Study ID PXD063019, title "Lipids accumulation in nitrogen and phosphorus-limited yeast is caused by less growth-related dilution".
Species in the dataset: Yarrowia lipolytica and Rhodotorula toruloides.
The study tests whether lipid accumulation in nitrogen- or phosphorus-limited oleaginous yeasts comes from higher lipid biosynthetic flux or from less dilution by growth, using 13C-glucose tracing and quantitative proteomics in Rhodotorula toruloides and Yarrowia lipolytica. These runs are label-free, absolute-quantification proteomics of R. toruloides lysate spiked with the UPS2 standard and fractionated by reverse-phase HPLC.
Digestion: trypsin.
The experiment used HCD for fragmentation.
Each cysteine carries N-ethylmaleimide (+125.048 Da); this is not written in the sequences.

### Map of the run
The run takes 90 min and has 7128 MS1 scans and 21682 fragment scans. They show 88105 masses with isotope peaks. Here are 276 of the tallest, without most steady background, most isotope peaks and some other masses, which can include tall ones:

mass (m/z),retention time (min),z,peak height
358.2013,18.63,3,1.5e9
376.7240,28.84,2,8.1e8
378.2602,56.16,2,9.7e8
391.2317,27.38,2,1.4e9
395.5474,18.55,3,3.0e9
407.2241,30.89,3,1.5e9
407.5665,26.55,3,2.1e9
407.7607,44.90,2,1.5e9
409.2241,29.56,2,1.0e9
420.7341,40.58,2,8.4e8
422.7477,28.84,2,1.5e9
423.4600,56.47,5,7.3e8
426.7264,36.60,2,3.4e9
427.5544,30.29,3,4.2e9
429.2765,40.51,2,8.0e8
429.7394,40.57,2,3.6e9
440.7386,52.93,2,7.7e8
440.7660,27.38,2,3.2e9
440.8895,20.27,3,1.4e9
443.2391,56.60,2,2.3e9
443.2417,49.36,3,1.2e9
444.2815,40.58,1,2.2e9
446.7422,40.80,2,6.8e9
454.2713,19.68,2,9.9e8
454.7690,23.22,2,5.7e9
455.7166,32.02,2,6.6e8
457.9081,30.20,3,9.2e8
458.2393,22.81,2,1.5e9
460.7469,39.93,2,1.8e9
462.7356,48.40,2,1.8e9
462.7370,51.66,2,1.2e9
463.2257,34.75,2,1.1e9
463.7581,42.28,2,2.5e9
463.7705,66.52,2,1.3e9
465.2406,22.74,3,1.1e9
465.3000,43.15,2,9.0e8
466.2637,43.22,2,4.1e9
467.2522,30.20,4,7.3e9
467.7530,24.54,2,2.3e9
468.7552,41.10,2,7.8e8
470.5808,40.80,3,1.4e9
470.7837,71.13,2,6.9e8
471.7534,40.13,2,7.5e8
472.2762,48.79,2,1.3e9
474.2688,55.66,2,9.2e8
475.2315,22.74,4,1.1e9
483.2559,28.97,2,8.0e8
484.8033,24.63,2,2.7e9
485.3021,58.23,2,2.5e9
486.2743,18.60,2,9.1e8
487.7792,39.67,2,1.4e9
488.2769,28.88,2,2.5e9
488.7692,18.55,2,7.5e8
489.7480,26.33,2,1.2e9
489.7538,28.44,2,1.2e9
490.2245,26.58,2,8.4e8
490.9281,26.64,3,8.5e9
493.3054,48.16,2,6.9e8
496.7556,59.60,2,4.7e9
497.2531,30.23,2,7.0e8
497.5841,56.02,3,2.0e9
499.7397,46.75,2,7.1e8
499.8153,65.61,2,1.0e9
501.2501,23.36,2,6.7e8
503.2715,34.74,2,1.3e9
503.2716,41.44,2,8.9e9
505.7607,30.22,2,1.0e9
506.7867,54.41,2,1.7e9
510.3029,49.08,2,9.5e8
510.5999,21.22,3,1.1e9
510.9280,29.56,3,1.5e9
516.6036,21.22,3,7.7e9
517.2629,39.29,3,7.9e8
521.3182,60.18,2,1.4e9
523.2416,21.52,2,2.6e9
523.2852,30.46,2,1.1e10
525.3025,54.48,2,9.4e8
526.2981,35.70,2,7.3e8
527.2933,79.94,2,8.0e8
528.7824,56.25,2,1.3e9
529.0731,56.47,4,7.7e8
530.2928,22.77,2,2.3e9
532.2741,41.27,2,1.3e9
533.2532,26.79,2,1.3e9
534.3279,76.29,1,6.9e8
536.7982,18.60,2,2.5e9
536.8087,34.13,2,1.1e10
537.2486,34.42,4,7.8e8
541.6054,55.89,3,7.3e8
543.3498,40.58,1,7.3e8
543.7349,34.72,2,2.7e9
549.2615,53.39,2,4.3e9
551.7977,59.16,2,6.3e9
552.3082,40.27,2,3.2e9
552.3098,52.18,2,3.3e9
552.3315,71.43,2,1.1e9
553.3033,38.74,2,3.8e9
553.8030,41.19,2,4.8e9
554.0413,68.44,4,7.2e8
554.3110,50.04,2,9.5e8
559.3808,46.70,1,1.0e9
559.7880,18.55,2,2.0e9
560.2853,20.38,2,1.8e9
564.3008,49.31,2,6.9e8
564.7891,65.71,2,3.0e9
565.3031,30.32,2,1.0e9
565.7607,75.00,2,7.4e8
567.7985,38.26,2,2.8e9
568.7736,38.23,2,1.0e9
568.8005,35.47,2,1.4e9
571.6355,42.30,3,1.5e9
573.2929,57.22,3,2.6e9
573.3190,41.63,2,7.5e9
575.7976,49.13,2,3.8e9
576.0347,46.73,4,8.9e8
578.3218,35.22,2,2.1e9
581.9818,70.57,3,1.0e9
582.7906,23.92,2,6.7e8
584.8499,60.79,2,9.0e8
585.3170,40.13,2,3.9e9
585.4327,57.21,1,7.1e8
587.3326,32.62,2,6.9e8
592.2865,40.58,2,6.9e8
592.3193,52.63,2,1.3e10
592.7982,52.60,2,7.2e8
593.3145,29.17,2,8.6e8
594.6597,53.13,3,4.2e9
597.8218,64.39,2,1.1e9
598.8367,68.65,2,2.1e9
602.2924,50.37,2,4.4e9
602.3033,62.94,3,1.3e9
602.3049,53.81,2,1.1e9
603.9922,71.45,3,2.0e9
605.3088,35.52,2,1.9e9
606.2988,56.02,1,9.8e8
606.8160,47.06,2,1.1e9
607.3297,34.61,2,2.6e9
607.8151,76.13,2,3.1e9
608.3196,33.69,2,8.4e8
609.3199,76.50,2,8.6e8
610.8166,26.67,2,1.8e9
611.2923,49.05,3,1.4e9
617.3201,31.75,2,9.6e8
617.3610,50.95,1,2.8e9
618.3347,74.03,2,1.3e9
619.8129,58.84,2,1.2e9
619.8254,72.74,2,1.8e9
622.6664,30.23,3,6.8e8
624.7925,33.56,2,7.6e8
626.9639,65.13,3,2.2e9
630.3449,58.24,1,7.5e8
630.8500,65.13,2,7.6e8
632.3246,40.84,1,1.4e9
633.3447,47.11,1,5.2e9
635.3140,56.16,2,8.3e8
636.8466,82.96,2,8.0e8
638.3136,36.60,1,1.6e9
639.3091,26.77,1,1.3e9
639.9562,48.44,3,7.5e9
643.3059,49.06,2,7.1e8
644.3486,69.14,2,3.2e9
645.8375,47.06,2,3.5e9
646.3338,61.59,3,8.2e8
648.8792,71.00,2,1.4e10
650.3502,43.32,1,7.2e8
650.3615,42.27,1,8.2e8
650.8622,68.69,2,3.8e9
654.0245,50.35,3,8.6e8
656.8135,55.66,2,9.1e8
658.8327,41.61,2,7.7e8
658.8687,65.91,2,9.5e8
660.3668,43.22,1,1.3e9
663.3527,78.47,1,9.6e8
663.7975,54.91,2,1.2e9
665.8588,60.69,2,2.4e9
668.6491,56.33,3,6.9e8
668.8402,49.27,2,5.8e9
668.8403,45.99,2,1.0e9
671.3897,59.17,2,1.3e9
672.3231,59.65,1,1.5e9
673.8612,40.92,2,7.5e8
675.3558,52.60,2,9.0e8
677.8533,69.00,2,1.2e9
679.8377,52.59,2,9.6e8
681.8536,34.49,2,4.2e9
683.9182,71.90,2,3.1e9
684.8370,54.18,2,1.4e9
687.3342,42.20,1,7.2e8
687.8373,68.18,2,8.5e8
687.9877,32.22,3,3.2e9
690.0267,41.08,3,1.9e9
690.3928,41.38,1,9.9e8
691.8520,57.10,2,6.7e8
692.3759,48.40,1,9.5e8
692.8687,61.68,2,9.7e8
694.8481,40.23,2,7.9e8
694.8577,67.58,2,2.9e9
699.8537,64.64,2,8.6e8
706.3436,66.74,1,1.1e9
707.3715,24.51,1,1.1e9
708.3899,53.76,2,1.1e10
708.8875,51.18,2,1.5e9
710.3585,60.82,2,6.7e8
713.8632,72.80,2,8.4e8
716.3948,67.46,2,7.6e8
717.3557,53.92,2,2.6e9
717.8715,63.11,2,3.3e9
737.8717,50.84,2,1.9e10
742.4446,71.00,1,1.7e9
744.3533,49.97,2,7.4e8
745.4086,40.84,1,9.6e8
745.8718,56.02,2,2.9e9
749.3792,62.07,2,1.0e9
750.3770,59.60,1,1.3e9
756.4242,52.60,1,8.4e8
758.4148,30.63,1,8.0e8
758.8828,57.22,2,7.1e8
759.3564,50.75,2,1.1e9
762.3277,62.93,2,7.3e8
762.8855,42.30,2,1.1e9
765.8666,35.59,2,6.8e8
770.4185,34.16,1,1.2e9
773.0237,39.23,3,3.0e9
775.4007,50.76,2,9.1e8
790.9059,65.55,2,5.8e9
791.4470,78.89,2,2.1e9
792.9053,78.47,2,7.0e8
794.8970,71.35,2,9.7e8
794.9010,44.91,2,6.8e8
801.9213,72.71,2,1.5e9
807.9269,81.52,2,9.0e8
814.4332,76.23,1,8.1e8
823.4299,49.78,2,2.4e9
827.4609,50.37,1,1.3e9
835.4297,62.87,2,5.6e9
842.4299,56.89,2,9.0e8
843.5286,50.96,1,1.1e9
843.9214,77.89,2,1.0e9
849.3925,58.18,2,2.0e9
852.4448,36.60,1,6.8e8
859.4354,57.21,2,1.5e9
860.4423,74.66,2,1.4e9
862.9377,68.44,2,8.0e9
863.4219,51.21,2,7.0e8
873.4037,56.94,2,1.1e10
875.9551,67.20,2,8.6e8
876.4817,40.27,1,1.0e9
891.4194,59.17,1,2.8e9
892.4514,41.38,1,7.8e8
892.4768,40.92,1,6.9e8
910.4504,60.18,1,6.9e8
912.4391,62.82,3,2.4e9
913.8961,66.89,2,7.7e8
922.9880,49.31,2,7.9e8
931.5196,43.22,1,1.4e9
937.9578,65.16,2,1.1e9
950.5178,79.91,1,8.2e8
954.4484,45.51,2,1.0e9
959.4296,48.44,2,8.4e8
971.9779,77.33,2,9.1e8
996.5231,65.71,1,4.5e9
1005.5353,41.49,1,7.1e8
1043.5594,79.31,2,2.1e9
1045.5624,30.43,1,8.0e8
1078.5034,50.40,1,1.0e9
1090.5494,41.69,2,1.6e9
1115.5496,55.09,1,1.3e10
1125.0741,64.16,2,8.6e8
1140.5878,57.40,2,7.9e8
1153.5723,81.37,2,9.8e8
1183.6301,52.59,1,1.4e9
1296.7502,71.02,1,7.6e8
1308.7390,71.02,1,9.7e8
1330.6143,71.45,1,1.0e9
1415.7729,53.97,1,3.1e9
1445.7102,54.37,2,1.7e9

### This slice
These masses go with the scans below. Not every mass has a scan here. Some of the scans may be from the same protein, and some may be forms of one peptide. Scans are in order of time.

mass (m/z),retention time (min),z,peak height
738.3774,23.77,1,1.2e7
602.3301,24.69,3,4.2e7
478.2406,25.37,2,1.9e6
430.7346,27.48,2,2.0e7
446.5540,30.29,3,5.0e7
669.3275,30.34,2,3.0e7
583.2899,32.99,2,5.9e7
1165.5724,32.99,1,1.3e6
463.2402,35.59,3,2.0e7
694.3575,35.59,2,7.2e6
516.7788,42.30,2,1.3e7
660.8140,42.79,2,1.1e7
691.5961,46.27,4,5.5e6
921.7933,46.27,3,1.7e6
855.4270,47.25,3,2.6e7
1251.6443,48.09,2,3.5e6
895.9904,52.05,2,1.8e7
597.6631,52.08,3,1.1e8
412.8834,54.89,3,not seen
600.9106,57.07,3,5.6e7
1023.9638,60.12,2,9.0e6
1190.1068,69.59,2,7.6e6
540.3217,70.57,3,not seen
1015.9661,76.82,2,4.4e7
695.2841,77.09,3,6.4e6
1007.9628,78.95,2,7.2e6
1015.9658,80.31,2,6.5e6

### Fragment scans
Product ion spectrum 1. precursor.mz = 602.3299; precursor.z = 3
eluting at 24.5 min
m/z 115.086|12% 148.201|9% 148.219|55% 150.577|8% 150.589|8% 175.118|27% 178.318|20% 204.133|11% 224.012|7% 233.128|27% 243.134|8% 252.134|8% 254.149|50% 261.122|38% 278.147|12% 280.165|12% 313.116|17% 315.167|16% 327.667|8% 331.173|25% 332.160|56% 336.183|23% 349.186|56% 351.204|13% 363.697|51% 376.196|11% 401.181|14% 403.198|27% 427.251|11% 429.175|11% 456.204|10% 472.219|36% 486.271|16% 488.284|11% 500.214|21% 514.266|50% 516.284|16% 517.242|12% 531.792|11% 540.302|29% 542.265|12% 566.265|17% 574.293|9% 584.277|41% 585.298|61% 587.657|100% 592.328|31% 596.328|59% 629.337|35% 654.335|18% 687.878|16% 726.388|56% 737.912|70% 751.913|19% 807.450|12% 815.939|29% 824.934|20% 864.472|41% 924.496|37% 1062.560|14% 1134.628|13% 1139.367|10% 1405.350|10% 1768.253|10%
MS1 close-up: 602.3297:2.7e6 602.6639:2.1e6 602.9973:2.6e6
Leading candidate: SSRPSRPLPTPPTQQR - 0.99
Protein: DUF1776-domain containing protein (FGENESH: predicted gene_7.157, A0A0K3CL31)
Ion assignments: y13++ = 737.91; parent-H2O+++ = 596.33; y6 = 726.39; y6++ = 363.70; b8-NH3 = 864.47; y8 = 924.50; y5 = 629.34; b10++ = 540.30; b15++ = 815.94; y1 = 175.12; b3 = 331.17; b6++ = 336.18; b14++ = 751.91; b6-NH3 = 654.34; b13++ = 687.88; b10-NH3 = 1062.56; y10 = 1134.63; y14-NH3++ = 807.45; b7-NH3++ = 376.20; b10-NH3++ = 531.79; b6-NH3++ = 327.67

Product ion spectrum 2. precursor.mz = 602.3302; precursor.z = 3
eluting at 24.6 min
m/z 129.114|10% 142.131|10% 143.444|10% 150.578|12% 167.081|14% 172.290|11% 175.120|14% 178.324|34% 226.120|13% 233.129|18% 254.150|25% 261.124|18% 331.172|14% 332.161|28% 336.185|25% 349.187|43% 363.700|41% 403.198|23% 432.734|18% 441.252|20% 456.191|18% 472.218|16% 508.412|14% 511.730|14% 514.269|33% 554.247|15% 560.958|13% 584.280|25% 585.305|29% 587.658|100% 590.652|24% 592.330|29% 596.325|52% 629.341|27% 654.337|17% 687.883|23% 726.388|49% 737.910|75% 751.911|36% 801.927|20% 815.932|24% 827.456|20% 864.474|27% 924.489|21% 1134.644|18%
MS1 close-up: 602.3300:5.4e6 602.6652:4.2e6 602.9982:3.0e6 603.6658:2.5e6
Same precursor as scan 1 and at about the same time. Shared peaks include that scan's b15++, y1, y5, y6, y6++, y8, y10 and y13++.
Leading candidate: SSRPSRPLPTPPTQQR - 0.99
Protein: DUF1776-domain containing protein (FGENESH: predicted gene_7.157, A0A0K3CL31)
Ion assignments: y13++ = 737.91; parent-H2O+++ = 596.33; y6 = 726.39; y6++ = 363.70; b14++ = 751.91; y4-H2O = 514.27; y5 = 629.34; b8-NH3 = 864.47; b6++ = 336.19; b15++ = 815.93; b13++ = 687.88; y8 = 924.49; b8++ = 441.25; b8-NH3++ = 432.73; y10 = 1134.64; b6-NH3 = 654.34; y1 = 175.12; b3 = 331.17; Imm-R = 129.11

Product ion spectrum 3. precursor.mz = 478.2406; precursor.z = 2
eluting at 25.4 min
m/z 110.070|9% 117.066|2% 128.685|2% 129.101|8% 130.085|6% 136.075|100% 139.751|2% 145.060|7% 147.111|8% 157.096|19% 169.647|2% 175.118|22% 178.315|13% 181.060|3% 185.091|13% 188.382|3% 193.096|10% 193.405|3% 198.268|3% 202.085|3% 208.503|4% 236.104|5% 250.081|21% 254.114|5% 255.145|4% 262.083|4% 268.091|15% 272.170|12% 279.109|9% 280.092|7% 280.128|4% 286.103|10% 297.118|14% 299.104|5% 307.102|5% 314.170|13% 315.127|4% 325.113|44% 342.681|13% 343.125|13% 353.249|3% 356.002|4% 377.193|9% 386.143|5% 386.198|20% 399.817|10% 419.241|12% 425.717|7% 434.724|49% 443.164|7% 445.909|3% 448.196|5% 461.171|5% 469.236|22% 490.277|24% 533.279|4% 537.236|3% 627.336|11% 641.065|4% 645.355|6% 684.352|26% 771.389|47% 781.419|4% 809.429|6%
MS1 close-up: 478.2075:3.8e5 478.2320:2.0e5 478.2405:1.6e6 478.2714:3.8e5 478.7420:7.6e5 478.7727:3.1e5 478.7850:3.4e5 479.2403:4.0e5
Leading candidate: SPSGHAFPR - 0.99
Protein: Nitrogen permease regulator 3 (RHTO0S_15e05248g, A0A061BLV8)
Ion assignments: y8++ = 434.72; y7 = 771.39; y6 = 684.35; y4 = 490.28; parent-H2O++ = 469.24; y1 = 175.12; y7++ = 386.20; a2 = 157.10; y5++ = 314.17; y6++ = 342.68; b2 = 185.09; y2 = 272.17; y3 = 419.24; y5 = 627.34; y7-H2O++ = 377.19; Imm-H = 110.07; internal-SG = 145.06; y8-H2O++ = 425.72; b5-H2O = 448.20; b3-H2O = 254.11; y2-NH3 = 255.15; b6 = 537.24; internal-SG-CO = 117.07

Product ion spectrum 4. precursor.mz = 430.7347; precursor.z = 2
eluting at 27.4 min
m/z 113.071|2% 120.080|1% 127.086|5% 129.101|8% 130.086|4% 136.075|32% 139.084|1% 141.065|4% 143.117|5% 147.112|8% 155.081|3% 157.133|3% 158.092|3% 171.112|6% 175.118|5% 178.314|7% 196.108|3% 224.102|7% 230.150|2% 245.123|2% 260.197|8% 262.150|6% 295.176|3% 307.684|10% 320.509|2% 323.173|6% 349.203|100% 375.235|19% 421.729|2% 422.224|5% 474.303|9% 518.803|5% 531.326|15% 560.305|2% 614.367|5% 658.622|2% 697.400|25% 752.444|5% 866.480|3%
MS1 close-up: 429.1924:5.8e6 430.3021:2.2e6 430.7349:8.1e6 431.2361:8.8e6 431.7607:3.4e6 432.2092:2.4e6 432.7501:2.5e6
Leading candidate: unassigned

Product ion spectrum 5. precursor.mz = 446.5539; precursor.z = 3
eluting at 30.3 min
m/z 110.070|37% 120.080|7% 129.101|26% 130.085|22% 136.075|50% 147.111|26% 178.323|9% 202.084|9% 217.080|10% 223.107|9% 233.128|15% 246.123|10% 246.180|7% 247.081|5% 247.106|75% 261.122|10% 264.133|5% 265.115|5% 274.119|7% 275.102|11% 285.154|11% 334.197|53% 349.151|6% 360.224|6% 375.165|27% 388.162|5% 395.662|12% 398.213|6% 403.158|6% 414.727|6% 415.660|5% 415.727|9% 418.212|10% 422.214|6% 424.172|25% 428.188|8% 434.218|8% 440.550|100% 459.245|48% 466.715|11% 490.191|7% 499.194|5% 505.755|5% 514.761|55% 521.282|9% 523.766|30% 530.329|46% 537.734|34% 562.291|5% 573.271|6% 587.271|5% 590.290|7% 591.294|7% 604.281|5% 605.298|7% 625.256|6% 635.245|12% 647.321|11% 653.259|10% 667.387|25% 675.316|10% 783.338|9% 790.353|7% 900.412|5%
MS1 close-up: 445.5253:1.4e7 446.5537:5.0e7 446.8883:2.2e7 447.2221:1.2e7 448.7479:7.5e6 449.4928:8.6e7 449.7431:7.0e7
Leading candidate: QYESYHGINVK - 0.99
Protein: RHTO0S06e08614g1_1 (RHTO0S_06e08614g, A0A061AWJ4)
Ion assignments: parent-H2O+++ = 440.55; y9-H2O++ = 514.76; y6++ = 334.20; Imm-Y = 136.08; y8++ = 459.25; y5 = 530.33; Imm-H = 110.07; b9-H2O++ = 537.73; y9++ = 523.77; y1-H2O = 129.10; y1 = 147.11; y6 = 667.39; b7-H2O++ = 424.17; y1-NH3 = 130.09; b6-H2O++ = 395.66; b2-NH3 = 275.10; internal-GIN = 285.15; b5-H2O = 653.26; internal-ES = 217.08; y7++ = 415.73; y10++ = 605.30; y2 = 246.18; b4-H2O = 490.19; b2-H2O = 274.12; y3 = 360.22; b3-H2O = 403.16; internal-HGIN = 422.21; a2 = 264.13; internal-SYH = 388.16; b10-H2O++ = 587.27

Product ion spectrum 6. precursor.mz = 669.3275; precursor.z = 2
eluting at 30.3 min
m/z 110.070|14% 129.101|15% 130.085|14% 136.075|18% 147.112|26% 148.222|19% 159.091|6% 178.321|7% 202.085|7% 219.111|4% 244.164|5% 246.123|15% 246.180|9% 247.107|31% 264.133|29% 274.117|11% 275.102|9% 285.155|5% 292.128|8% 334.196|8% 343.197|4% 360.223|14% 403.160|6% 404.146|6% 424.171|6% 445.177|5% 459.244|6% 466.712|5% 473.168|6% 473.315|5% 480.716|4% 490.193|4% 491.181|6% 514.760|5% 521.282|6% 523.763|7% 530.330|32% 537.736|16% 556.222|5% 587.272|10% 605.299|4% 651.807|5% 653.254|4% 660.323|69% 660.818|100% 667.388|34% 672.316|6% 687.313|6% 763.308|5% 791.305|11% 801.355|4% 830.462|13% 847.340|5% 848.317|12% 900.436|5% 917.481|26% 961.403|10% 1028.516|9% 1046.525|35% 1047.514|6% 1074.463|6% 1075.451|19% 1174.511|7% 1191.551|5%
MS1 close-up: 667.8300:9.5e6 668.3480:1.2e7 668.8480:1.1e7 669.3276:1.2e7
Same neutral mass as scan 5, at another charge and at about the same time. Shared peaks include scan 5's y2, y3, y5, y6, y6++, y8++, y9++ and y10++.
Leading candidate: QYESYHGINVK - 0.99
Protein: RHTO0S06e08614g1_1 (RHTO0S_06e08614g, A0A061AWJ4)
Ion assignments: parent-NH3++ = 660.82; parent-H2O++ = 660.32; y9 = 1046.53; y6 = 667.39; y5 = 530.33; a2 = 264.13; y8 = 917.48; y1 = 147.11; b9-NH3 = 1075.45; Imm-Y = 136.08; b9-H2O++ = 537.74; y1-H2O = 129.10; Imm-H = 110.07; y1-NH3 = 130.09; y3 = 360.22; y7 = 830.46; b7-NH3 = 848.32; b6-NH3 = 791.31; b2-H2O = 274.12; b8-NH3 = 961.40; b10-H2O++ = 587.27; y2 = 246.18; b2-NH3 = 275.10; y9-H2O = 1028.52; y6++ = 334.20; b2 = 292.13; b10-NH3 = 1174.51; y9++ = 523.76; b9-H2O = 1074.46; b3-NH3 = 404.15; b4-NH3 = 491.18; b3-H2O = 403.16; b7-H2O++ = 424.17; y8++ = 459.24; b10 = 1191.55; b7-H2O = 847.34; y4 = 473.32; internal-GIN = 285.16; y9-H2O++ = 514.76; b4-H2O = 490.19; b5-H2O = 653.25; y10++ = 605.30; b8-H2O++ = 480.72; y3-NH3 = 343.20

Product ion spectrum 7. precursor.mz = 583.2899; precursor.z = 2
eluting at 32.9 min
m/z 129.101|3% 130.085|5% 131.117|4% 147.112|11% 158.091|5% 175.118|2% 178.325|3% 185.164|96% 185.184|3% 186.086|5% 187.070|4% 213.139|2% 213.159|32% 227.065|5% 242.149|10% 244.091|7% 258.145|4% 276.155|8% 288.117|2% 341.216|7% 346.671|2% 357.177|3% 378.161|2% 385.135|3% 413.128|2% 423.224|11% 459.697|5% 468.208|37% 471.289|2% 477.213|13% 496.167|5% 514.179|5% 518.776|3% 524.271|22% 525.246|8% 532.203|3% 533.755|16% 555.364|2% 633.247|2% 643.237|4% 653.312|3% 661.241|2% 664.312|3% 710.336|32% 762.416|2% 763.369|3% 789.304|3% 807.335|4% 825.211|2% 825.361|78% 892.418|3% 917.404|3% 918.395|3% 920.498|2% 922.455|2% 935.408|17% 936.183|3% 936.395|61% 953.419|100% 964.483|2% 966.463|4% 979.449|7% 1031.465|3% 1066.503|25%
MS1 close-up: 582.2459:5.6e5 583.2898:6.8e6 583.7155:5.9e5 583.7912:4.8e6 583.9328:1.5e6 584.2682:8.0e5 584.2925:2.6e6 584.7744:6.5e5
Leading candidate: VLQDGETFEK - 0.99
Protein: coproporphyrinogen oxidase (AAT19DRAFT_14197, A0A2T0AAY9)
Ion assignments: y8 = 953.42; a2 = 185.16; y7 = 825.36; y8-NH3 = 936.40; y8-H2O++ = 468.21; b2 = 213.16; y6 = 710.34; y9 = 1066.50; y4 = 524.27; y8-H2O = 935.41; y9++ = 533.76; y8++ = 477.21; y3 = 423.22; y1 = 147.11; internal-LQ = 242.15; y2 = 276.16; y9-NH3++ = 525.25; internal-QD = 244.09; b3 = 341.22; y1-NH3 = 130.09; internal-GE = 187.07; y2-H2O = 258.15; y1-H2O = 129.10; y5 = 653.31; internal-LQD = 357.18; internal-GET = 288.12

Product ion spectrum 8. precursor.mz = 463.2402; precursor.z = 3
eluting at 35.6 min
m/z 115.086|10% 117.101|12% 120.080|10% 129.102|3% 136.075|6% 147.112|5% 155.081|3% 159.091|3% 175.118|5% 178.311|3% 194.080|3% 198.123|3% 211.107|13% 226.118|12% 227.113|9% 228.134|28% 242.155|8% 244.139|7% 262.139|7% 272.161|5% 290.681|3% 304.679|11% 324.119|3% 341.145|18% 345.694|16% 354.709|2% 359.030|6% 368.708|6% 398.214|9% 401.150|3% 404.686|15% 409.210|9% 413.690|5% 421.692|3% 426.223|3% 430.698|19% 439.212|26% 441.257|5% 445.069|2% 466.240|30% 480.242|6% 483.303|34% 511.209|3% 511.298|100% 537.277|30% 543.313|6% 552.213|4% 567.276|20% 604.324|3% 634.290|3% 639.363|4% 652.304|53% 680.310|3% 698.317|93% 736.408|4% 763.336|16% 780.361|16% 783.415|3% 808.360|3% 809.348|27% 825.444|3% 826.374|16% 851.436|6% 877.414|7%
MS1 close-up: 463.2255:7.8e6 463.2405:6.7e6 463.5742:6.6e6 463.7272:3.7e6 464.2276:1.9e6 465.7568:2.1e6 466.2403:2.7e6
Leading candidate: SRPGLPQDAGSFR - 0.99
Protein: LIM binding protein (FGENESH: predicted gene_1.7, A0A0K3CAH3)
Ion assignments: b5 = 511.30; y6 = 652.30; a5 = 483.30; y4 = 466.24; y5 = 537.28; y8++ = 439.21; y8-NH3++ = 430.70; internal-PQD = 341.15; y7 = 780.36; y7-NH3 = 763.34; internal-PQ = 226.12; b6++ = 304.68; Imm-F = 120.08; b2-NH3 = 227.11; b4 = 398.21; b2 = 244.14; y8 = 877.41; b8 = 851.44; b7++ = 368.71; y1 = 175.12; b7 = 736.41; b8++ = 426.22; y6-H2O = 634.29; internal-PQ-CO = 198.12; internal-PG = 155.08

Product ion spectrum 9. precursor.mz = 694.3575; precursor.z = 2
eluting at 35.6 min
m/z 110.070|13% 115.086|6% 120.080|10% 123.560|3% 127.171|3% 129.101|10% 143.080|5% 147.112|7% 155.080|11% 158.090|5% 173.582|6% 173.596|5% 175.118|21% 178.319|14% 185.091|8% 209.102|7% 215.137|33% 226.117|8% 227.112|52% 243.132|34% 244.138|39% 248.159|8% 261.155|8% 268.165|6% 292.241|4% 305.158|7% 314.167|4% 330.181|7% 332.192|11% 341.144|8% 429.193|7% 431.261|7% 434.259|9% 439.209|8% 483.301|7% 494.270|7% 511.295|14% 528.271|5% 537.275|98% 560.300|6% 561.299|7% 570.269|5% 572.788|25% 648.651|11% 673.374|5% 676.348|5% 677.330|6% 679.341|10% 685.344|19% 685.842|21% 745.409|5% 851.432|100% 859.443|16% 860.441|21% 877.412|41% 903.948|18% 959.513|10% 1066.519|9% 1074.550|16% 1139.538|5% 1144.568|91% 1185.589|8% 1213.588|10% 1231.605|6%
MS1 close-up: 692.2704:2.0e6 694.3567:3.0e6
Same neutral mass as scan 8, at another charge and at about the same time. Shared peaks include that scan's b2, b5, b8, y1, y5, y8 and y8++.
Leading candidate: SRPGLPQDAGSFR - 0.90
Protein: LIM binding protein (FGENESH: predicted gene_1.7, A0A0K3CAH3)
Ion assignments: b8 = 851.43; y5 = 537.28; y11 = 1144.57; b2-NH3 = 227.11; y8 = 877.41; b2 = 244.14; y11++ = 572.79; y1 = 175.12; parent-NH3++ = 685.84; parent-H2O++ = 685.34; b5 = 511.30; internal-PG = 155.08; Imm-F = 120.08; b12 = 1213.59; b11 = 1066.52; internal-PQD = 341.14; a12 = 1185.59; y8++ = 439.21; internal-PQ = 226.12; b5-NH3 = 494.27; y2-NH3 = 305.16; a5 = 483.30; internal-PGL = 268.17; y1-NH3 = 158.09

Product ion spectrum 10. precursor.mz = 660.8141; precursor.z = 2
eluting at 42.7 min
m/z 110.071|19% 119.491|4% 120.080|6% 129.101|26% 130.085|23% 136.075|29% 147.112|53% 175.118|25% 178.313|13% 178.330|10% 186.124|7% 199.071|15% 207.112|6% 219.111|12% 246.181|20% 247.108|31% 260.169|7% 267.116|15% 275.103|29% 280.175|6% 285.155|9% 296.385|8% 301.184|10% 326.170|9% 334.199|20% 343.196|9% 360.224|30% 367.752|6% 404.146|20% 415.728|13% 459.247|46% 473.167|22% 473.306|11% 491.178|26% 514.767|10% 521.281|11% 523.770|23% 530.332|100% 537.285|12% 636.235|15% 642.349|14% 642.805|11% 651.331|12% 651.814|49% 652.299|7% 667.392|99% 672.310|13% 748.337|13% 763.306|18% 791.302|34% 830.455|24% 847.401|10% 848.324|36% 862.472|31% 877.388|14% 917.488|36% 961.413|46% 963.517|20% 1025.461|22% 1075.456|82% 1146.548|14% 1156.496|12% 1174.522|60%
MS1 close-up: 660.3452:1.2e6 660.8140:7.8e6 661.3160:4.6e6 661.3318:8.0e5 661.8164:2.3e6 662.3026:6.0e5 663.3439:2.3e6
Against scan 5, this peptide measures about 17.03 Da lighter. Recurring here: that scan's y2, y3, y5, y6, y6++, y7++, y8++ and y9++.
Leading candidate: [Gln->pyro-Glu]-QYESYHGINVK - 0.99
Protein: RHTO0S06e08614g1_1 (RHTO0S_06e08614g, A0A061AWJ4)
Ion assignments: y5 = 530.33; y6 = 667.39; b9 = 1075.46; b10 = 1174.52; y1 = 147.11; parent-H2O++ = 651.81; b8 = 961.41; y8++ = 459.25; y8 = 917.49; b7 = 848.32; b6 = 791.30; a2 = 247.11; y3 = 360.22; b2 = 275.10; Imm-Y = 136.08; b4 = 491.18; y1-H2O = 129.10; y7 = 830.46; y1-NH3 = 130.09; y9++ = 523.77; b4-H2O = 473.17; y2 = 246.18; b3 = 404.15; y6++ = 334.20; Imm-H = 110.07; a6 = 763.31; b5-H2O = 636.24; y7++ = 415.73; b10-H2O = 1156.50; y4 = 473.31; y9-H2O++ = 514.77; internal-GIN = 285.16; y3-NH3 = 343.20; parent-NH3++ = 652.30

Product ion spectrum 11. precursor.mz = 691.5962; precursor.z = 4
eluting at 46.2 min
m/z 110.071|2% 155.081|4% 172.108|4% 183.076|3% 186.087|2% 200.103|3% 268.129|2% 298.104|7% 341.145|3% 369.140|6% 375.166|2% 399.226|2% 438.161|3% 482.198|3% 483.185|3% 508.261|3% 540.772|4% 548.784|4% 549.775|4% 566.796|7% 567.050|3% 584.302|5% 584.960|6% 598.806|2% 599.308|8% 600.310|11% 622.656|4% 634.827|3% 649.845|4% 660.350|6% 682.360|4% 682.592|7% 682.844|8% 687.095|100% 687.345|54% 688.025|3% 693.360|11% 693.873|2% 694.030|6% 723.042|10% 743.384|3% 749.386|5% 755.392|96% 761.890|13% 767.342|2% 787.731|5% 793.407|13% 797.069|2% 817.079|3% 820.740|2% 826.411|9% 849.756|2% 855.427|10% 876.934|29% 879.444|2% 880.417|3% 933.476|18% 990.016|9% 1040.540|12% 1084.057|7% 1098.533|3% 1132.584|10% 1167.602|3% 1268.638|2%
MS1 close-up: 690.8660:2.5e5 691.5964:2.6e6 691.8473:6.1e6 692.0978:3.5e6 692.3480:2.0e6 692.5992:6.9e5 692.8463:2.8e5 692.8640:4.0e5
Leading candidate: QADANPSTLLTEHSVPQRENEAVTR - 0.99
Protein: BY PROTMAP: gi|472585985|gb|EMS23527.1| acyl-CoA thioester hydrolase [Rhodosporidium toruloides NP11] gi|647395616|emb|CDR37178.1| RHTO0S02e11628g1_1 [Rhodosporidium toruloides] (FGENESH: predicted gene_1.82, A0A0K3CAP5)
Ion assignments: parent-H2O++++ = 687.10; y20+++ = 755.39; parent-NH3++++ = 687.35; y15++ = 876.93; y16++ = 933.48; y21+++ = 793.41; y13++ = 761.89; y18++ = 1040.54; y10++ = 600.31; y12++ = 693.36; y23+++ = 855.43; y19+++ = 723.04; y20++ = 1132.58; y14++ = 826.41; y17++ = 990.02; y19++ = 1084.06; b3-NH3 = 298.10; b4-NH3 = 369.14; y18+++ = 694.03; y17+++ = 660.35; y15+++ = 584.96; a2 = 172.11; y11++ = 649.85; y16+++ = 622.66; y22+++ = 817.08; b2 = 200.10; b5-NH3 = 483.19; y13+++ = 508.26; b9-H2O = 880.42; b5-H2O = 482.20; b2-NH3 = 183.08; Imm-H = 110.07; internal-AN = 186.09; internal-PSTL = 399.23

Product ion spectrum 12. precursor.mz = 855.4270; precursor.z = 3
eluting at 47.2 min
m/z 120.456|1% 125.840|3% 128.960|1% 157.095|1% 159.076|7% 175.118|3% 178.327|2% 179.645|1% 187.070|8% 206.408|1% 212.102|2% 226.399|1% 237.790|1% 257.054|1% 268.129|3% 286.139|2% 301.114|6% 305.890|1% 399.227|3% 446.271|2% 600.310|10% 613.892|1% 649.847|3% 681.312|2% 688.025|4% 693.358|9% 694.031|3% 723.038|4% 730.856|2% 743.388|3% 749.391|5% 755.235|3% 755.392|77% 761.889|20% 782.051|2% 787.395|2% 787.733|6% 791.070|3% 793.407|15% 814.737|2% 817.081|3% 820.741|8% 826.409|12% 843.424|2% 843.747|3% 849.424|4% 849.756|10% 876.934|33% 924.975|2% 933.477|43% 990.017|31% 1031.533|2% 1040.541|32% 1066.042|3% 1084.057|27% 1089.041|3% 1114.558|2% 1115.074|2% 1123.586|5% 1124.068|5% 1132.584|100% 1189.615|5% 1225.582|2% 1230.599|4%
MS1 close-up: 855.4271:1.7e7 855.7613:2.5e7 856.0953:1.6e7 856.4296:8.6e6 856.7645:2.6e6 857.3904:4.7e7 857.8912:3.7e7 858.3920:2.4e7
Against scan 11, the neutral mass is about 199.10 Da lighter. Shared peaks include scan 11's y16++, y17++, y18++, y19++, y20++, y20+++, y21+++ and y22+++.
Leading candidate: DANPSTLLTEHSVPQRENEAVTR - 0.99
Protein: BY PROTMAP: gi|472585985|gb|EMS23527.1| acyl-CoA thioester hydrolase [Rhodosporidium toruloides NP11] gi|647395616|emb|CDR37178.1| RHTO0S02e11628g1_1 [Rhodosporidium toruloides] (FGENESH: predicted gene_1.82, A0A0K3CAP5)
Ion assignments: y20++ = 1132.58; y20+++ = 755.39; y16++ = 933.48; y15++ = 876.93; y18++ = 1040.54; y17++ = 990.02; y19++ = 1084.06; y13++ = 761.89; y21+++ = 793.41; y14++ = 826.41; y10++ = 600.31; parent-NH3+++ = 849.76; y12++ = 693.36; b2 = 187.07; a2 = 159.08; b3 = 301.11; y20-H2O++ = 1123.59; y20-NH3++ = 1124.07; y21++ = 1189.62; parent-H2O+++ = 849.42; internal-PST-H2O = 268.13; y11++ = 649.85; y22+++ = 817.08; y1 = 175.12; internal-NP = 212.10; y4 = 446.27; y18-H2O++ = 1031.53; internal-PST = 286.14

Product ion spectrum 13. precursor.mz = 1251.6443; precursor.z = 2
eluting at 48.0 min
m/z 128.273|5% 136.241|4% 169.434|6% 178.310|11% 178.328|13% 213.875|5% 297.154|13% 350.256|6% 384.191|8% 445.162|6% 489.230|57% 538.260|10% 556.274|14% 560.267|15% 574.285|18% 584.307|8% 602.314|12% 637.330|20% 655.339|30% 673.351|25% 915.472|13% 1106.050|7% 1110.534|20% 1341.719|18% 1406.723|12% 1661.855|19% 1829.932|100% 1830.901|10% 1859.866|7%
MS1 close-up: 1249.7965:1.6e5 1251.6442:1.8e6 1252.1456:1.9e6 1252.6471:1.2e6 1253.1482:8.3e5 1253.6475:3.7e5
Leading candidate: AAATTSAVPAPASPAKPPAADVAPAQSS - 0.90
Protein: Delta(24(24(1)))-sterol reductase (AAT19DRAFT_10981, A0A2S9ZYK5)
Ion assignments: y20 = 1829.93; y5 = 489.23; y14++ = 655.34; b8 = 673.35; y12 = 1110.53; y18 = 1661.86; b7 = 574.29; y6 = 560.27; b7-H2O = 556.27; b4-H2O = 297.15; y20++ = 915.47; y15 = 1406.72

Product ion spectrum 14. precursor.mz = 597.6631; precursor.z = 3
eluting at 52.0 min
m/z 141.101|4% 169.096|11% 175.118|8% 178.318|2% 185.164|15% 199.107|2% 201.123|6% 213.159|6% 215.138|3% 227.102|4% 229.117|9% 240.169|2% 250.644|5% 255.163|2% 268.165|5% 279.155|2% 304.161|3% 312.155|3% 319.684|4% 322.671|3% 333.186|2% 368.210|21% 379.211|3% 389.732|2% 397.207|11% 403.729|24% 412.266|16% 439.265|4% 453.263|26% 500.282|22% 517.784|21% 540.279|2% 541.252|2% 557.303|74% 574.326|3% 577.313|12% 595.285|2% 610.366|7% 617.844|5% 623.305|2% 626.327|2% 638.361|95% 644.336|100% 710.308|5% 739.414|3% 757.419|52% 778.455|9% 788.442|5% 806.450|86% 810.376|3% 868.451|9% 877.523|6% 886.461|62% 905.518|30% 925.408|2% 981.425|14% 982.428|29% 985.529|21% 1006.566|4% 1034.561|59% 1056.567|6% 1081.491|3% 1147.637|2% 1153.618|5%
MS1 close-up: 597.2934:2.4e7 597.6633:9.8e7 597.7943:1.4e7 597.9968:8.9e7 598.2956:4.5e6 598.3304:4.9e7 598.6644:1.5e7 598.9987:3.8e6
Leading candidate: RALAPEPAVELSGPVER - 0.99
Protein: FGENESH: predicted gene_7.182 protein (FGENESH: predicted gene_7.182, A0A0K3CL59)
Ion assignments: y6 = 644.34; b6 = 638.36; b8 = 806.45; y5 = 557.30; y8 = 886.46; b10 = 1034.56; y7 = 757.42; b9 = 905.52; b9++ = 453.26; b8++ = 403.73; y4 = 500.28; b7++ = 368.21; b10++ = 517.78; y9 = 985.53; b4 = 412.27; y11++ = 577.31; internal-EPAV = 397.21; internal-AP = 169.10; y8-H2O = 868.45; internal-VE = 229.12; a8 = 778.46; y1 = 175.12; a6 = 610.37; internal-LS = 201.12; a9 = 877.52; y10 = 1056.57; b12++ = 617.84; y11 = 1153.62; internal-PAV = 268.17; b8-H2O = 788.44; y4++ = 250.64; internal-AP-CO = 141.10; internal-PE = 227.10; b6++ = 319.68; a10 = 1006.57; b11++ = 574.33; y6++ = 322.67; y7-H2O = 739.41; y2 = 304.16; y7++ = 379.21; y5-NH3 = 540.28; y6-H2O = 626.33; internal-PEPAVE = 623.31; b11 = 1147.64; b5++ = 255.16; y5++ = 279.16; internal-PE-CO = 199.11
Probably co-isolated: LVGDVDFDSAR, 2+, precursor 597.29. Ions: b2 = 213.16; y3 = 333.19; y5 = 595.29; y6 = 710.31; y9 = 981.43

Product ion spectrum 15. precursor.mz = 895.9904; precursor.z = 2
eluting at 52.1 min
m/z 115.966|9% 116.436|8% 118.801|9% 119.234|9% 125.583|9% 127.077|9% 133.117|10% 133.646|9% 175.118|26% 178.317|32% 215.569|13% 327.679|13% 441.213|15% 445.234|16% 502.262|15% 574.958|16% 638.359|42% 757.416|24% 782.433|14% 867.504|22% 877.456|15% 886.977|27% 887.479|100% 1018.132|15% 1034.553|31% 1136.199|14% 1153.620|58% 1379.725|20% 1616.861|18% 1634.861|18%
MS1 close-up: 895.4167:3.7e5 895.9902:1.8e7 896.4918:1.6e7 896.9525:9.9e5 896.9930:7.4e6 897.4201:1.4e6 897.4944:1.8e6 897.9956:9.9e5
Same neutral mass as scan 14, at another charge and at about the same time. Recurring here: that scan's b6, b10, y1, y7 and y11.
Leading candidate: RALAPEPAVELSGPVER - 0.90
Protein: FGENESH: predicted gene_7.182 protein (FGENESH: predicted gene_7.182, A0A0K3CL59)
Ion assignments: parent-NH3++ = 887.48; y11 = 1153.62; b6 = 638.36; b10 = 1034.55; parent-H2O++ = 886.98; y1 = 175.12; y7 = 757.42; y13 = 1379.73; b16 = 1616.86; y16 = 1634.86; y15++ = 782.43

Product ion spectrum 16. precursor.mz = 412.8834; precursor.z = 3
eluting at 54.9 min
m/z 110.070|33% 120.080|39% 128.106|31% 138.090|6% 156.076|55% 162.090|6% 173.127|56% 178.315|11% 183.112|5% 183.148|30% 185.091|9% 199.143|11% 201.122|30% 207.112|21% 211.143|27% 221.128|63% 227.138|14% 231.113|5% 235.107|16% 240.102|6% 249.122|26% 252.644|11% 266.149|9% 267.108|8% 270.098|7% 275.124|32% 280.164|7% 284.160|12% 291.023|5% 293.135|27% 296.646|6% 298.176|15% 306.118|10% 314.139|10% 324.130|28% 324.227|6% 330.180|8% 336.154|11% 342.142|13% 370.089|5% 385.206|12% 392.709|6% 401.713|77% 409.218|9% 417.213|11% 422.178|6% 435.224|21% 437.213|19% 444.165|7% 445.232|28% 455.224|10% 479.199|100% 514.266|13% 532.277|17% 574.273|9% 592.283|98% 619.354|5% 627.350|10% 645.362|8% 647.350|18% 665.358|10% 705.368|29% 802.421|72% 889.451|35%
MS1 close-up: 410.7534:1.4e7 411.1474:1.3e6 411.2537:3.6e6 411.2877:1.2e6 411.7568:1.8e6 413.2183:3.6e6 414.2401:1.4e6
Leading candidate: VTFSPLLGEHH - 0.99
Protein: BY PROTMAP: gi|472585985|gb|EMS23527.1| acyl-CoA thioester hydrolase [Rhodosporidium toruloides NP11] gi|647395616|emb|CDR37178.1| RHTO0S02e11628g1_1 [Rhodosporidium toruloides] (FGENESH: predicted gene_1.82, A0A0K3CAP5)
Ion assignments: y4 = 479.20; y5 = 592.28; y7++ = 401.71; y7 = 802.42; internal-TF-CO = 221.13; a2 = 173.13; y1 = 156.08; Imm-F = 120.08; y8 = 889.45; Imm-H = 110.07; y2-H2O = 275.12; b2 = 201.12; internal-PL-CO = 183.15; y6 = 705.37; internal-GEH = 324.13; y8++ = 445.23; internal-PL = 211.14; y2 = 293.14; internal-TF = 249.12; b4 = 435.22; internal-FS-CO = 207.11; internal-LGEH = 437.21; internal-PLLGEH = 647.35; b5 = 532.28; internal-FS = 235.11; internal-SPL = 298.18; b5-H2O = 514.27; b4-H2O = 417.21; internal-TFS = 336.15; b6-H2O = 627.35; internal-GEH-H2O = 306.12; internal-SP = 185.09; y5-H2O = 574.27; b3-H2O = 330.18; b6 = 645.36; internal-EH = 267.11; internal-SPL-H2O = 280.16; y3 = 422.18; internal-PLL = 324.23; y7-H2O++ = 392.71; y5++ = 296.65; y4++ = 240.10; internal-TF-H2O = 231.11; b2-H2O = 183.11

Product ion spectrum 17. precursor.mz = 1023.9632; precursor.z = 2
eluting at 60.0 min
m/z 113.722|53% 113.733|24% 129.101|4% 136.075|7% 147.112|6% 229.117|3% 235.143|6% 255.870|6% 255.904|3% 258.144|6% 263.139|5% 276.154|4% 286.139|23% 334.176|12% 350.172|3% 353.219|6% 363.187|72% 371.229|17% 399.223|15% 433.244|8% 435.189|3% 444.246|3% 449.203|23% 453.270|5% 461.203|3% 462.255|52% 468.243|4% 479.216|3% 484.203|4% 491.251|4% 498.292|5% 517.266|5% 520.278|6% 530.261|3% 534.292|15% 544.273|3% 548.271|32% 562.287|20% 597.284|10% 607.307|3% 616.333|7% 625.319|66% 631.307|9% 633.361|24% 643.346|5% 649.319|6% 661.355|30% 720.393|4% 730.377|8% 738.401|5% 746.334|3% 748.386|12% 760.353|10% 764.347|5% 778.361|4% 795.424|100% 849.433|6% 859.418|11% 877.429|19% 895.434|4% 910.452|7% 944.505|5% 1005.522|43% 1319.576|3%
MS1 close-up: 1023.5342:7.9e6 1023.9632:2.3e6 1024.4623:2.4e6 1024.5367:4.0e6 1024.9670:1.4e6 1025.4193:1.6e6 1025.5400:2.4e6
Leading candidate: DGSGVGAALCAQAAQAM[Oxidation]EQK - 0.60
Protein: Phosphotransferase (FGENESH: predicted gene_12.176, A0A0K3CNU2), if the peptide is right
Ion assignments: y1 = 147.11; y2-NH3 = 258.14; y1-H2O = 129.10; y11 = 1319.58

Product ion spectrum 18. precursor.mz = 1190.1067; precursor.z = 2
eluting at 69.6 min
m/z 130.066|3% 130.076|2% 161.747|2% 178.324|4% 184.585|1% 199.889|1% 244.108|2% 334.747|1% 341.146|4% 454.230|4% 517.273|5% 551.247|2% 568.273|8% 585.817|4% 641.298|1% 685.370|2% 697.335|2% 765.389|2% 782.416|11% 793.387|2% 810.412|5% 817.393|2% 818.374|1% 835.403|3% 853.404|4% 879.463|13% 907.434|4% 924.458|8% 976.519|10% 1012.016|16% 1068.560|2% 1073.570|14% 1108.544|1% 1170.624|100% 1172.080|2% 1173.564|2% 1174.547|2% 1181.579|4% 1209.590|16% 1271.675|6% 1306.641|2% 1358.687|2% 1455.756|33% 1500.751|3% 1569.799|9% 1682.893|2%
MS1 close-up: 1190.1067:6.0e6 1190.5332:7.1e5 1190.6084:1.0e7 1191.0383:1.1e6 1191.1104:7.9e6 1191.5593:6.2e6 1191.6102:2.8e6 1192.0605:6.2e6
Leading candidate: GWLPDQLNPSTPPPPPPAPASSR - 0.99
Protein: DUF1776-domain containing protein (FGENESH: predicted gene_7.157, A0A0K3CL31)
Ion assignments: y12 = 1170.62; y15 = 1455.76; y20++ = 1012.02; b11 = 1209.59; y11 = 1073.57; y9 = 879.46; y8 = 782.42; y10 = 976.52; y16 = 1569.80; b8 = 924.46; internal-PDQLN = 568.27; y13 = 1271.68; b7 = 810.41; y5 = 517.27; internal-PDQ = 341.15; internal-LPDQ = 454.23; y12++ = 585.82; b8-NH3 = 907.43; b14 = 1500.75; b2 = 244.11; y17 = 1682.89; y21++ = 1068.56; y7 = 685.37; b6 = 697.34; y8-NH3 = 765.39; b12 = 1306.64; b7-NH3 = 793.39; b10 = 1108.54

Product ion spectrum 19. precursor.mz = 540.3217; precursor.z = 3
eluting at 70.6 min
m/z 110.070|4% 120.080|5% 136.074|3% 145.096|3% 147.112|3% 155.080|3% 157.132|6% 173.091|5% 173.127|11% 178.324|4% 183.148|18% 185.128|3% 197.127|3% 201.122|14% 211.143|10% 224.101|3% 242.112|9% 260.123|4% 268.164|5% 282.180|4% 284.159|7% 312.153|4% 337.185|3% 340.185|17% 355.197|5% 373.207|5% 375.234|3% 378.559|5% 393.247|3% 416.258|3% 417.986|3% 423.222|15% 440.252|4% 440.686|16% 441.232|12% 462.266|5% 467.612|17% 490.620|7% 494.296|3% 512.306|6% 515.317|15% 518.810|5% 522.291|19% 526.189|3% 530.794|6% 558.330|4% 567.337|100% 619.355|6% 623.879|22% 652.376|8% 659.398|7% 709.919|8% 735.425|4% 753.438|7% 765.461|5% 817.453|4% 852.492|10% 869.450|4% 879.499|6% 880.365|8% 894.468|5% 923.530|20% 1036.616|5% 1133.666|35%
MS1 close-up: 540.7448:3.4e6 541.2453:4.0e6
Leading candidate: LSTALPLASLHPLASK - 0.99
Protein: FGENESH: predicted gene_7.182 protein (FGENESH: predicted gene_7.182, A0A0K3CL59)
Ion assignments: y11++ = 567.34; y11 = 1133.67; y12++ = 623.88; y9 = 923.53; internal-LP-CO = 183.15; y5 = 515.32; b2 = 201.12; a2 = 173.13; internal-LP = 211.14; y8 = 852.49; internal-STA-H2O = 242.11; y14++ = 709.92; y6 = 652.38; b3-H2O = 284.16; y15++ = 753.44; y13++ = 659.40; internal-PLASLH = 619.36; internal-AL-CO = 157.13; y9++ = 462.27; y10++ = 518.81; b4 = 373.21; y10 = 1036.62; internal-TA = 173.09; b4-H2O = 355.20; y7 = 765.46; y11-H2O++ = 558.33; internal-STA = 260.12; internal-ALP = 282.18; Imm-H = 110.07; y1 = 147.11; internal-TA-H2O = 155.08; internal-AL = 185.13; internal-TA-CO = 145.10

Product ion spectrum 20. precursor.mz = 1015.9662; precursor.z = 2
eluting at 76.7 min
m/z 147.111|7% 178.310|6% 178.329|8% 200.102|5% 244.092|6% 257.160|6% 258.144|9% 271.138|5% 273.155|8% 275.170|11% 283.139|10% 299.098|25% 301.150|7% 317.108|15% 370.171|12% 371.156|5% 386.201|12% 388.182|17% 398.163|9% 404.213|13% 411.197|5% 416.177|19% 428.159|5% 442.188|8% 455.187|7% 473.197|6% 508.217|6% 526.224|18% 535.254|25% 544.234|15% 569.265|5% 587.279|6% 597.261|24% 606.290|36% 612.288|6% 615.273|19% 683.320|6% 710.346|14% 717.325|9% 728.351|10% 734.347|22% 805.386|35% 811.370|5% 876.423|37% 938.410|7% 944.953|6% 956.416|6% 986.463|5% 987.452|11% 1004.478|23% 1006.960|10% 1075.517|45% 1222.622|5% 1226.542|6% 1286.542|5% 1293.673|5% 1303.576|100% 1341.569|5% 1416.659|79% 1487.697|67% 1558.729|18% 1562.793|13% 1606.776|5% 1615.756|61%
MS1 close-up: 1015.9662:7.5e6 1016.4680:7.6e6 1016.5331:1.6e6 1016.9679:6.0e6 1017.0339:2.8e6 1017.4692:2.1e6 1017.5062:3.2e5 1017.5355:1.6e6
Leading candidate: DGSGVGAALCAQAAQAMEQK - 0.99
Protein: Phosphotransferase (FGENESH: predicted gene_12.176, A0A0K3CNU2)
Ion assignments: y11 = 1303.58; y12 = 1416.66; y13 = 1487.70; y15 = 1615.76; y10 = 1075.52; y8 = 876.42; y5 = 606.29; y7 = 805.39; y4 = 535.25; b4-H2O = 299.10; b8-H2O = 597.26; y9 = 1004.48; y6 = 734.35; b5 = 416.18; b8 = 615.27; y14 = 1558.73; b7-H2O = 526.22; a5 = 388.18; b7 = 544.23; b4 = 317.11; b9-H2O = 710.35; y3 = 404.21; y3-H2O = 386.20; y9-NH3 = 987.45; y2 = 275.17; b9 = 728.35; parent-H2O++ = 1006.96; y6-NH3 = 717.33; y2-NH3 = 258.14; b5-H2O = 398.16; internal-GSGV = 301.15; y1 = 147.11; b10-H2O = 938.41; b6-H2O = 455.19; a8 = 587.28; y2-H2O = 257.16; b13 = 1226.54; b6 = 473.20; b10 = 956.42; y11-NH3 = 1286.54; internal-AQA = 271.14; internal-AQ = 200.10; internal-CAQ = 428.16; y9-H2O = 986.46

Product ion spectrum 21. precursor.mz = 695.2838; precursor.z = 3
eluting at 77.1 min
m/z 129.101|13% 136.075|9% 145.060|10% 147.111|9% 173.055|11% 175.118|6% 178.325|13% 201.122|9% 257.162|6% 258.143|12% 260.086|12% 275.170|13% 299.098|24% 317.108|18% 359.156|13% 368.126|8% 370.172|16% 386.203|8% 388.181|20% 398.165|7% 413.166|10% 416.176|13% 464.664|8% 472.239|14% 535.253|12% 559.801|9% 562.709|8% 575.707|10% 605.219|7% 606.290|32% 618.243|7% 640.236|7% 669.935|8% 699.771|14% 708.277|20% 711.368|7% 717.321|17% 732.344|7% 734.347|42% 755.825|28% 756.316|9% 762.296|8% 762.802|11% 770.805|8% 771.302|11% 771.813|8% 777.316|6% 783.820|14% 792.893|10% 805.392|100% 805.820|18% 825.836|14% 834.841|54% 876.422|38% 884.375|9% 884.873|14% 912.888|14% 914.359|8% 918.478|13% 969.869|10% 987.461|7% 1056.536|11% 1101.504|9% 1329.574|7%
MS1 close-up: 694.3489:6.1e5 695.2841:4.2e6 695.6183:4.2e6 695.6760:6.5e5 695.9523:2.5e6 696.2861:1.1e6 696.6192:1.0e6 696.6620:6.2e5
Leading candidate: unidentified

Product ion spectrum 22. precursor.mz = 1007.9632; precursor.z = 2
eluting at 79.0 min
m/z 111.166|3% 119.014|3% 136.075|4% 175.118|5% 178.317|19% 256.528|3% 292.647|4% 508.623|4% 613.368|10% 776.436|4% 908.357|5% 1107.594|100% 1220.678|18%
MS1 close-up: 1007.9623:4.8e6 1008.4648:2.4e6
Leading candidate: DCSNSYLPAYYPIVER - 0.90
Protein: coproporphyrinogen oxidase (AAT19DRAFT_14197, A0A2T0AAY9)
Ion assignments: y9 = 1107.59; y10 = 1220.68; y5 = 613.37; b7 = 908.36; y1 = 175.12; y6 = 776.44; Imm-Y = 136.08

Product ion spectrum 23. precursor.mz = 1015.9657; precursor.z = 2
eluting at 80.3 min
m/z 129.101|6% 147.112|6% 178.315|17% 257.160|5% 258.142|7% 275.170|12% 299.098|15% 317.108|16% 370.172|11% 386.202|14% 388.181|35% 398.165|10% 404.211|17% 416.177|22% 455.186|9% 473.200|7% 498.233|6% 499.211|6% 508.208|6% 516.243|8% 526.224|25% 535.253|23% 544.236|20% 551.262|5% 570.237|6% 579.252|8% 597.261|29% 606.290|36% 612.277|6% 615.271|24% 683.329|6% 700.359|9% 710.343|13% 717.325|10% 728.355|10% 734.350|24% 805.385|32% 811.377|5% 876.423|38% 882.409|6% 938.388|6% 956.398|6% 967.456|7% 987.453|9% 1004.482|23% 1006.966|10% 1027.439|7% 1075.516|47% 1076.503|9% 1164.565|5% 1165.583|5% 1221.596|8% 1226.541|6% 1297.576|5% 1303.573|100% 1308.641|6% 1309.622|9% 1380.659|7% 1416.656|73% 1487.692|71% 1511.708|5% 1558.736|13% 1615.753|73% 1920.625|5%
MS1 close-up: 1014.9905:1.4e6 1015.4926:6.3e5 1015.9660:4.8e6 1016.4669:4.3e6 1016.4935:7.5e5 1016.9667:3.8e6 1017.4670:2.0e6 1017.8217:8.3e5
Same precursor as scan 20, but 4 min later. Shared peaks include that scan's y8, y9, y10, y11, y12, y13, y14 and y15.
Leading candidate: DGSGVGAALCAQAAQAMEQK - 0.99
Protein: Phosphotransferase (FGENESH: predicted gene_12.176, A0A0K3CNU2)
Ion assignments: y11 = 1303.57; y12 = 1416.66; y15 = 1615.75; y13 = 1487.69; y10 = 1075.52; y8 = 876.42; y5 = 606.29; a5 = 388.18; y7 = 805.39; b8-H2O = 597.26; b7-H2O = 526.22; y6 = 734.35; b8 = 615.27; y9 = 1004.48; y4 = 535.25; b5 = 416.18; b7 = 544.24; y3 = 404.21; b4 = 317.11; b4-H2O = 299.10; y3-H2O = 386.20; b9-H2O = 710.34; y14 = 1558.74; y2 = 275.17; parent-H2O++ = 1006.97; b5-H2O = 398.17; y6-NH3 = 717.33; b9 = 728.36; a9 = 700.36; b6-H2O = 455.19; y9-NH3 = 987.45; a7 = 516.24; y2-NH3 = 258.14; b11 = 1027.44; b6 = 473.20; y1-H2O = 129.10; b13 = 1226.54; y1 = 147.11; y2-H2O = 257.16; b14 = 1297.58

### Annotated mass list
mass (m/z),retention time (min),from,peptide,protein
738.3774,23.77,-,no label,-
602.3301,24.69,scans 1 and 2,SSRPSRPLPTPPTQQR,DUF1776-domain containing protein (A0A0K3CL31)
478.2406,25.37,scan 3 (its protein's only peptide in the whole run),SPSGHAFPR,Nitrogen permease regulator 3 (A0A061BLV8) (rests on one peptide)
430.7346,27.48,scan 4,no label,-
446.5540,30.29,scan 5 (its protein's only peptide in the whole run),QYESYHGINVK,RHTO0S06e08614g1_1 (A0A061AWJ4) (rests on one peptide)
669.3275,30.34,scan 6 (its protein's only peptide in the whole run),QYESYHGINVK,RHTO0S06e08614g1_1 (A0A061AWJ4) (rests on one peptide)
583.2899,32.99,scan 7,VLQDGETFEK,coproporphyrinogen oxidase (A0A2T0AAY9)
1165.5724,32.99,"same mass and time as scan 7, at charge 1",VLQDGETFEK,coproporphyrinogen oxidase (A0A2T0AAY9)
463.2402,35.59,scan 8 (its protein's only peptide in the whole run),SRPGLPQDAGSFR,LIM binding protein (A0A0K3CAH3) (rests on one peptide)
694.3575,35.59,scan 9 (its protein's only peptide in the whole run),SRPGLPQDAGSFR,LIM binding protein (A0A0K3CAH3) (rests on one peptide)
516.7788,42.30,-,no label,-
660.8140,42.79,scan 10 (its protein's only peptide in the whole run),[Gln->pyro-Glu]-QYESYHGINVK,RHTO0S06e08614g1_1 (A0A061AWJ4) (rests on one peptide)
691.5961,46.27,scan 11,QADANPSTLLTEHSVPQRENEAVTR,BY PROTMAP: gi|472585985|gb|EMS23527.1| acyl-CoA thioester hydrolase [Rhodosporidium toruloides NP11] gi|647395616|emb|CDR37178.1| RHTO0S02e11628g1_1 [Rhodosporidium toruloides] (A0A0K3CAP5)
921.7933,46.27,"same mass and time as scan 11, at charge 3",QADANPSTLLTEHSVPQRENEAVTR,BY PROTMAP: gi|472585985|gb|EMS23527.1| acyl-CoA thioester hydrolase [Rhodosporidium toruloides NP11] gi|647395616|emb|CDR37178.1| RHTO0S02e11628g1_1 [Rhodosporidium toruloides] (A0A0K3CAP5)
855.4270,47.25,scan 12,DANPSTLLTEHSVPQRENEAVTR,BY PROTMAP: gi|472585985|gb|EMS23527.1| acyl-CoA thioester hydrolase [Rhodosporidium toruloides NP11] gi|647395616|emb|CDR37178.1| RHTO0S02e11628g1_1 [Rhodosporidium toruloides] (A0A0K3CAP5)
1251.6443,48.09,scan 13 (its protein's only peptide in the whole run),AAATTSAVPAPASPAKPPAADVAPAQSS,Delta(24(24(1)))-sterol reductase (A0A2S9ZYK5) (rests on one peptide)
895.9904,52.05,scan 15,RALAPEPAVELSGPVER,FGENESH: predicted gene_7.182 protein (A0A0K3CL59)
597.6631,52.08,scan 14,RALAPEPAVELSGPVER,FGENESH: predicted gene_7.182 protein (A0A0K3CL59)
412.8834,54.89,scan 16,VTFSPLLGEHH,BY PROTMAP: gi|472585985|gb|EMS23527.1| acyl-CoA thioester hydrolase [Rhodosporidium toruloides NP11] gi|647395616|emb|CDR37178.1| RHTO0S02e11628g1_1 [Rhodosporidium toruloides] (A0A0K3CAP5)
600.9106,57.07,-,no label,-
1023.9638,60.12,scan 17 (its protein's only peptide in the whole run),DGSGVGAALCAQAAQAM[Oxidation]EQK (uncertain),"Phosphotransferase (A0A0K3CNU2), if the peptide is right (rests on one peptide)"
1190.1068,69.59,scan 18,GWLPDQLNPSTPPPPPPAPASSR,DUF1776-domain containing protein (A0A0K3CL31)
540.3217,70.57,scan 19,LSTALPLASLHPLASK,FGENESH: predicted gene_7.182 protein (A0A0K3CL59)
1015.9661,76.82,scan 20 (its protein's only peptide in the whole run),DGSGVGAALCAQAAQAMEQK,Phosphotransferase (A0A0K3CNU2) (rests on one peptide)
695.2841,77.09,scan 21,no label,-
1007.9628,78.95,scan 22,DCSNSYLPAYYPIVER,coproporphyrinogen oxidase (A0A2T0AAY9)
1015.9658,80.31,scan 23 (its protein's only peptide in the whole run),DGSGVGAALCAQAAQAMEQK,Phosphotransferase (A0A0K3CNU2) (rests on one peptide)

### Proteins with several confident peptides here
- Scans 1, 2 and 18: 2 peptides of DUF1776-domain containing protein (FGENESH: predicted gene_7.157, A0A0K3CL31). These scans cover residues 65-87 and 505-520 of its 660 residues.
- Scans 7 and 22: 2 peptides of coproporphyrinogen oxidase (AAT19DRAFT_14197, A0A2T0AAY9). These scans cover residues 205-214 and 372-387 of its 471 residues.
- Scans 11, 12 and 16: 3 peptides of BY PROTMAP: gi|472585985|gb|EMS23527.1| acyl-CoA thioester hydrolase [Rhodosporidium toruloides NP11] gi|647395616|emb|CDR37178.1| RHTO0S02e11628g1_1 [Rhodosporidium toruloides] (FGENESH: predicted gene_1.82, A0A0K3CAP5). These scans cover residues 55-79 and 420-430 of its 500 residues.
- Scans 14, 15 and 19: 2 peptides of FGENESH: predicted gene_7.182 protein (FGENESH: predicted gene_7.182, A0A0K3CL59). These scans cover residues 36-52 and 105-120 of its 415 residues.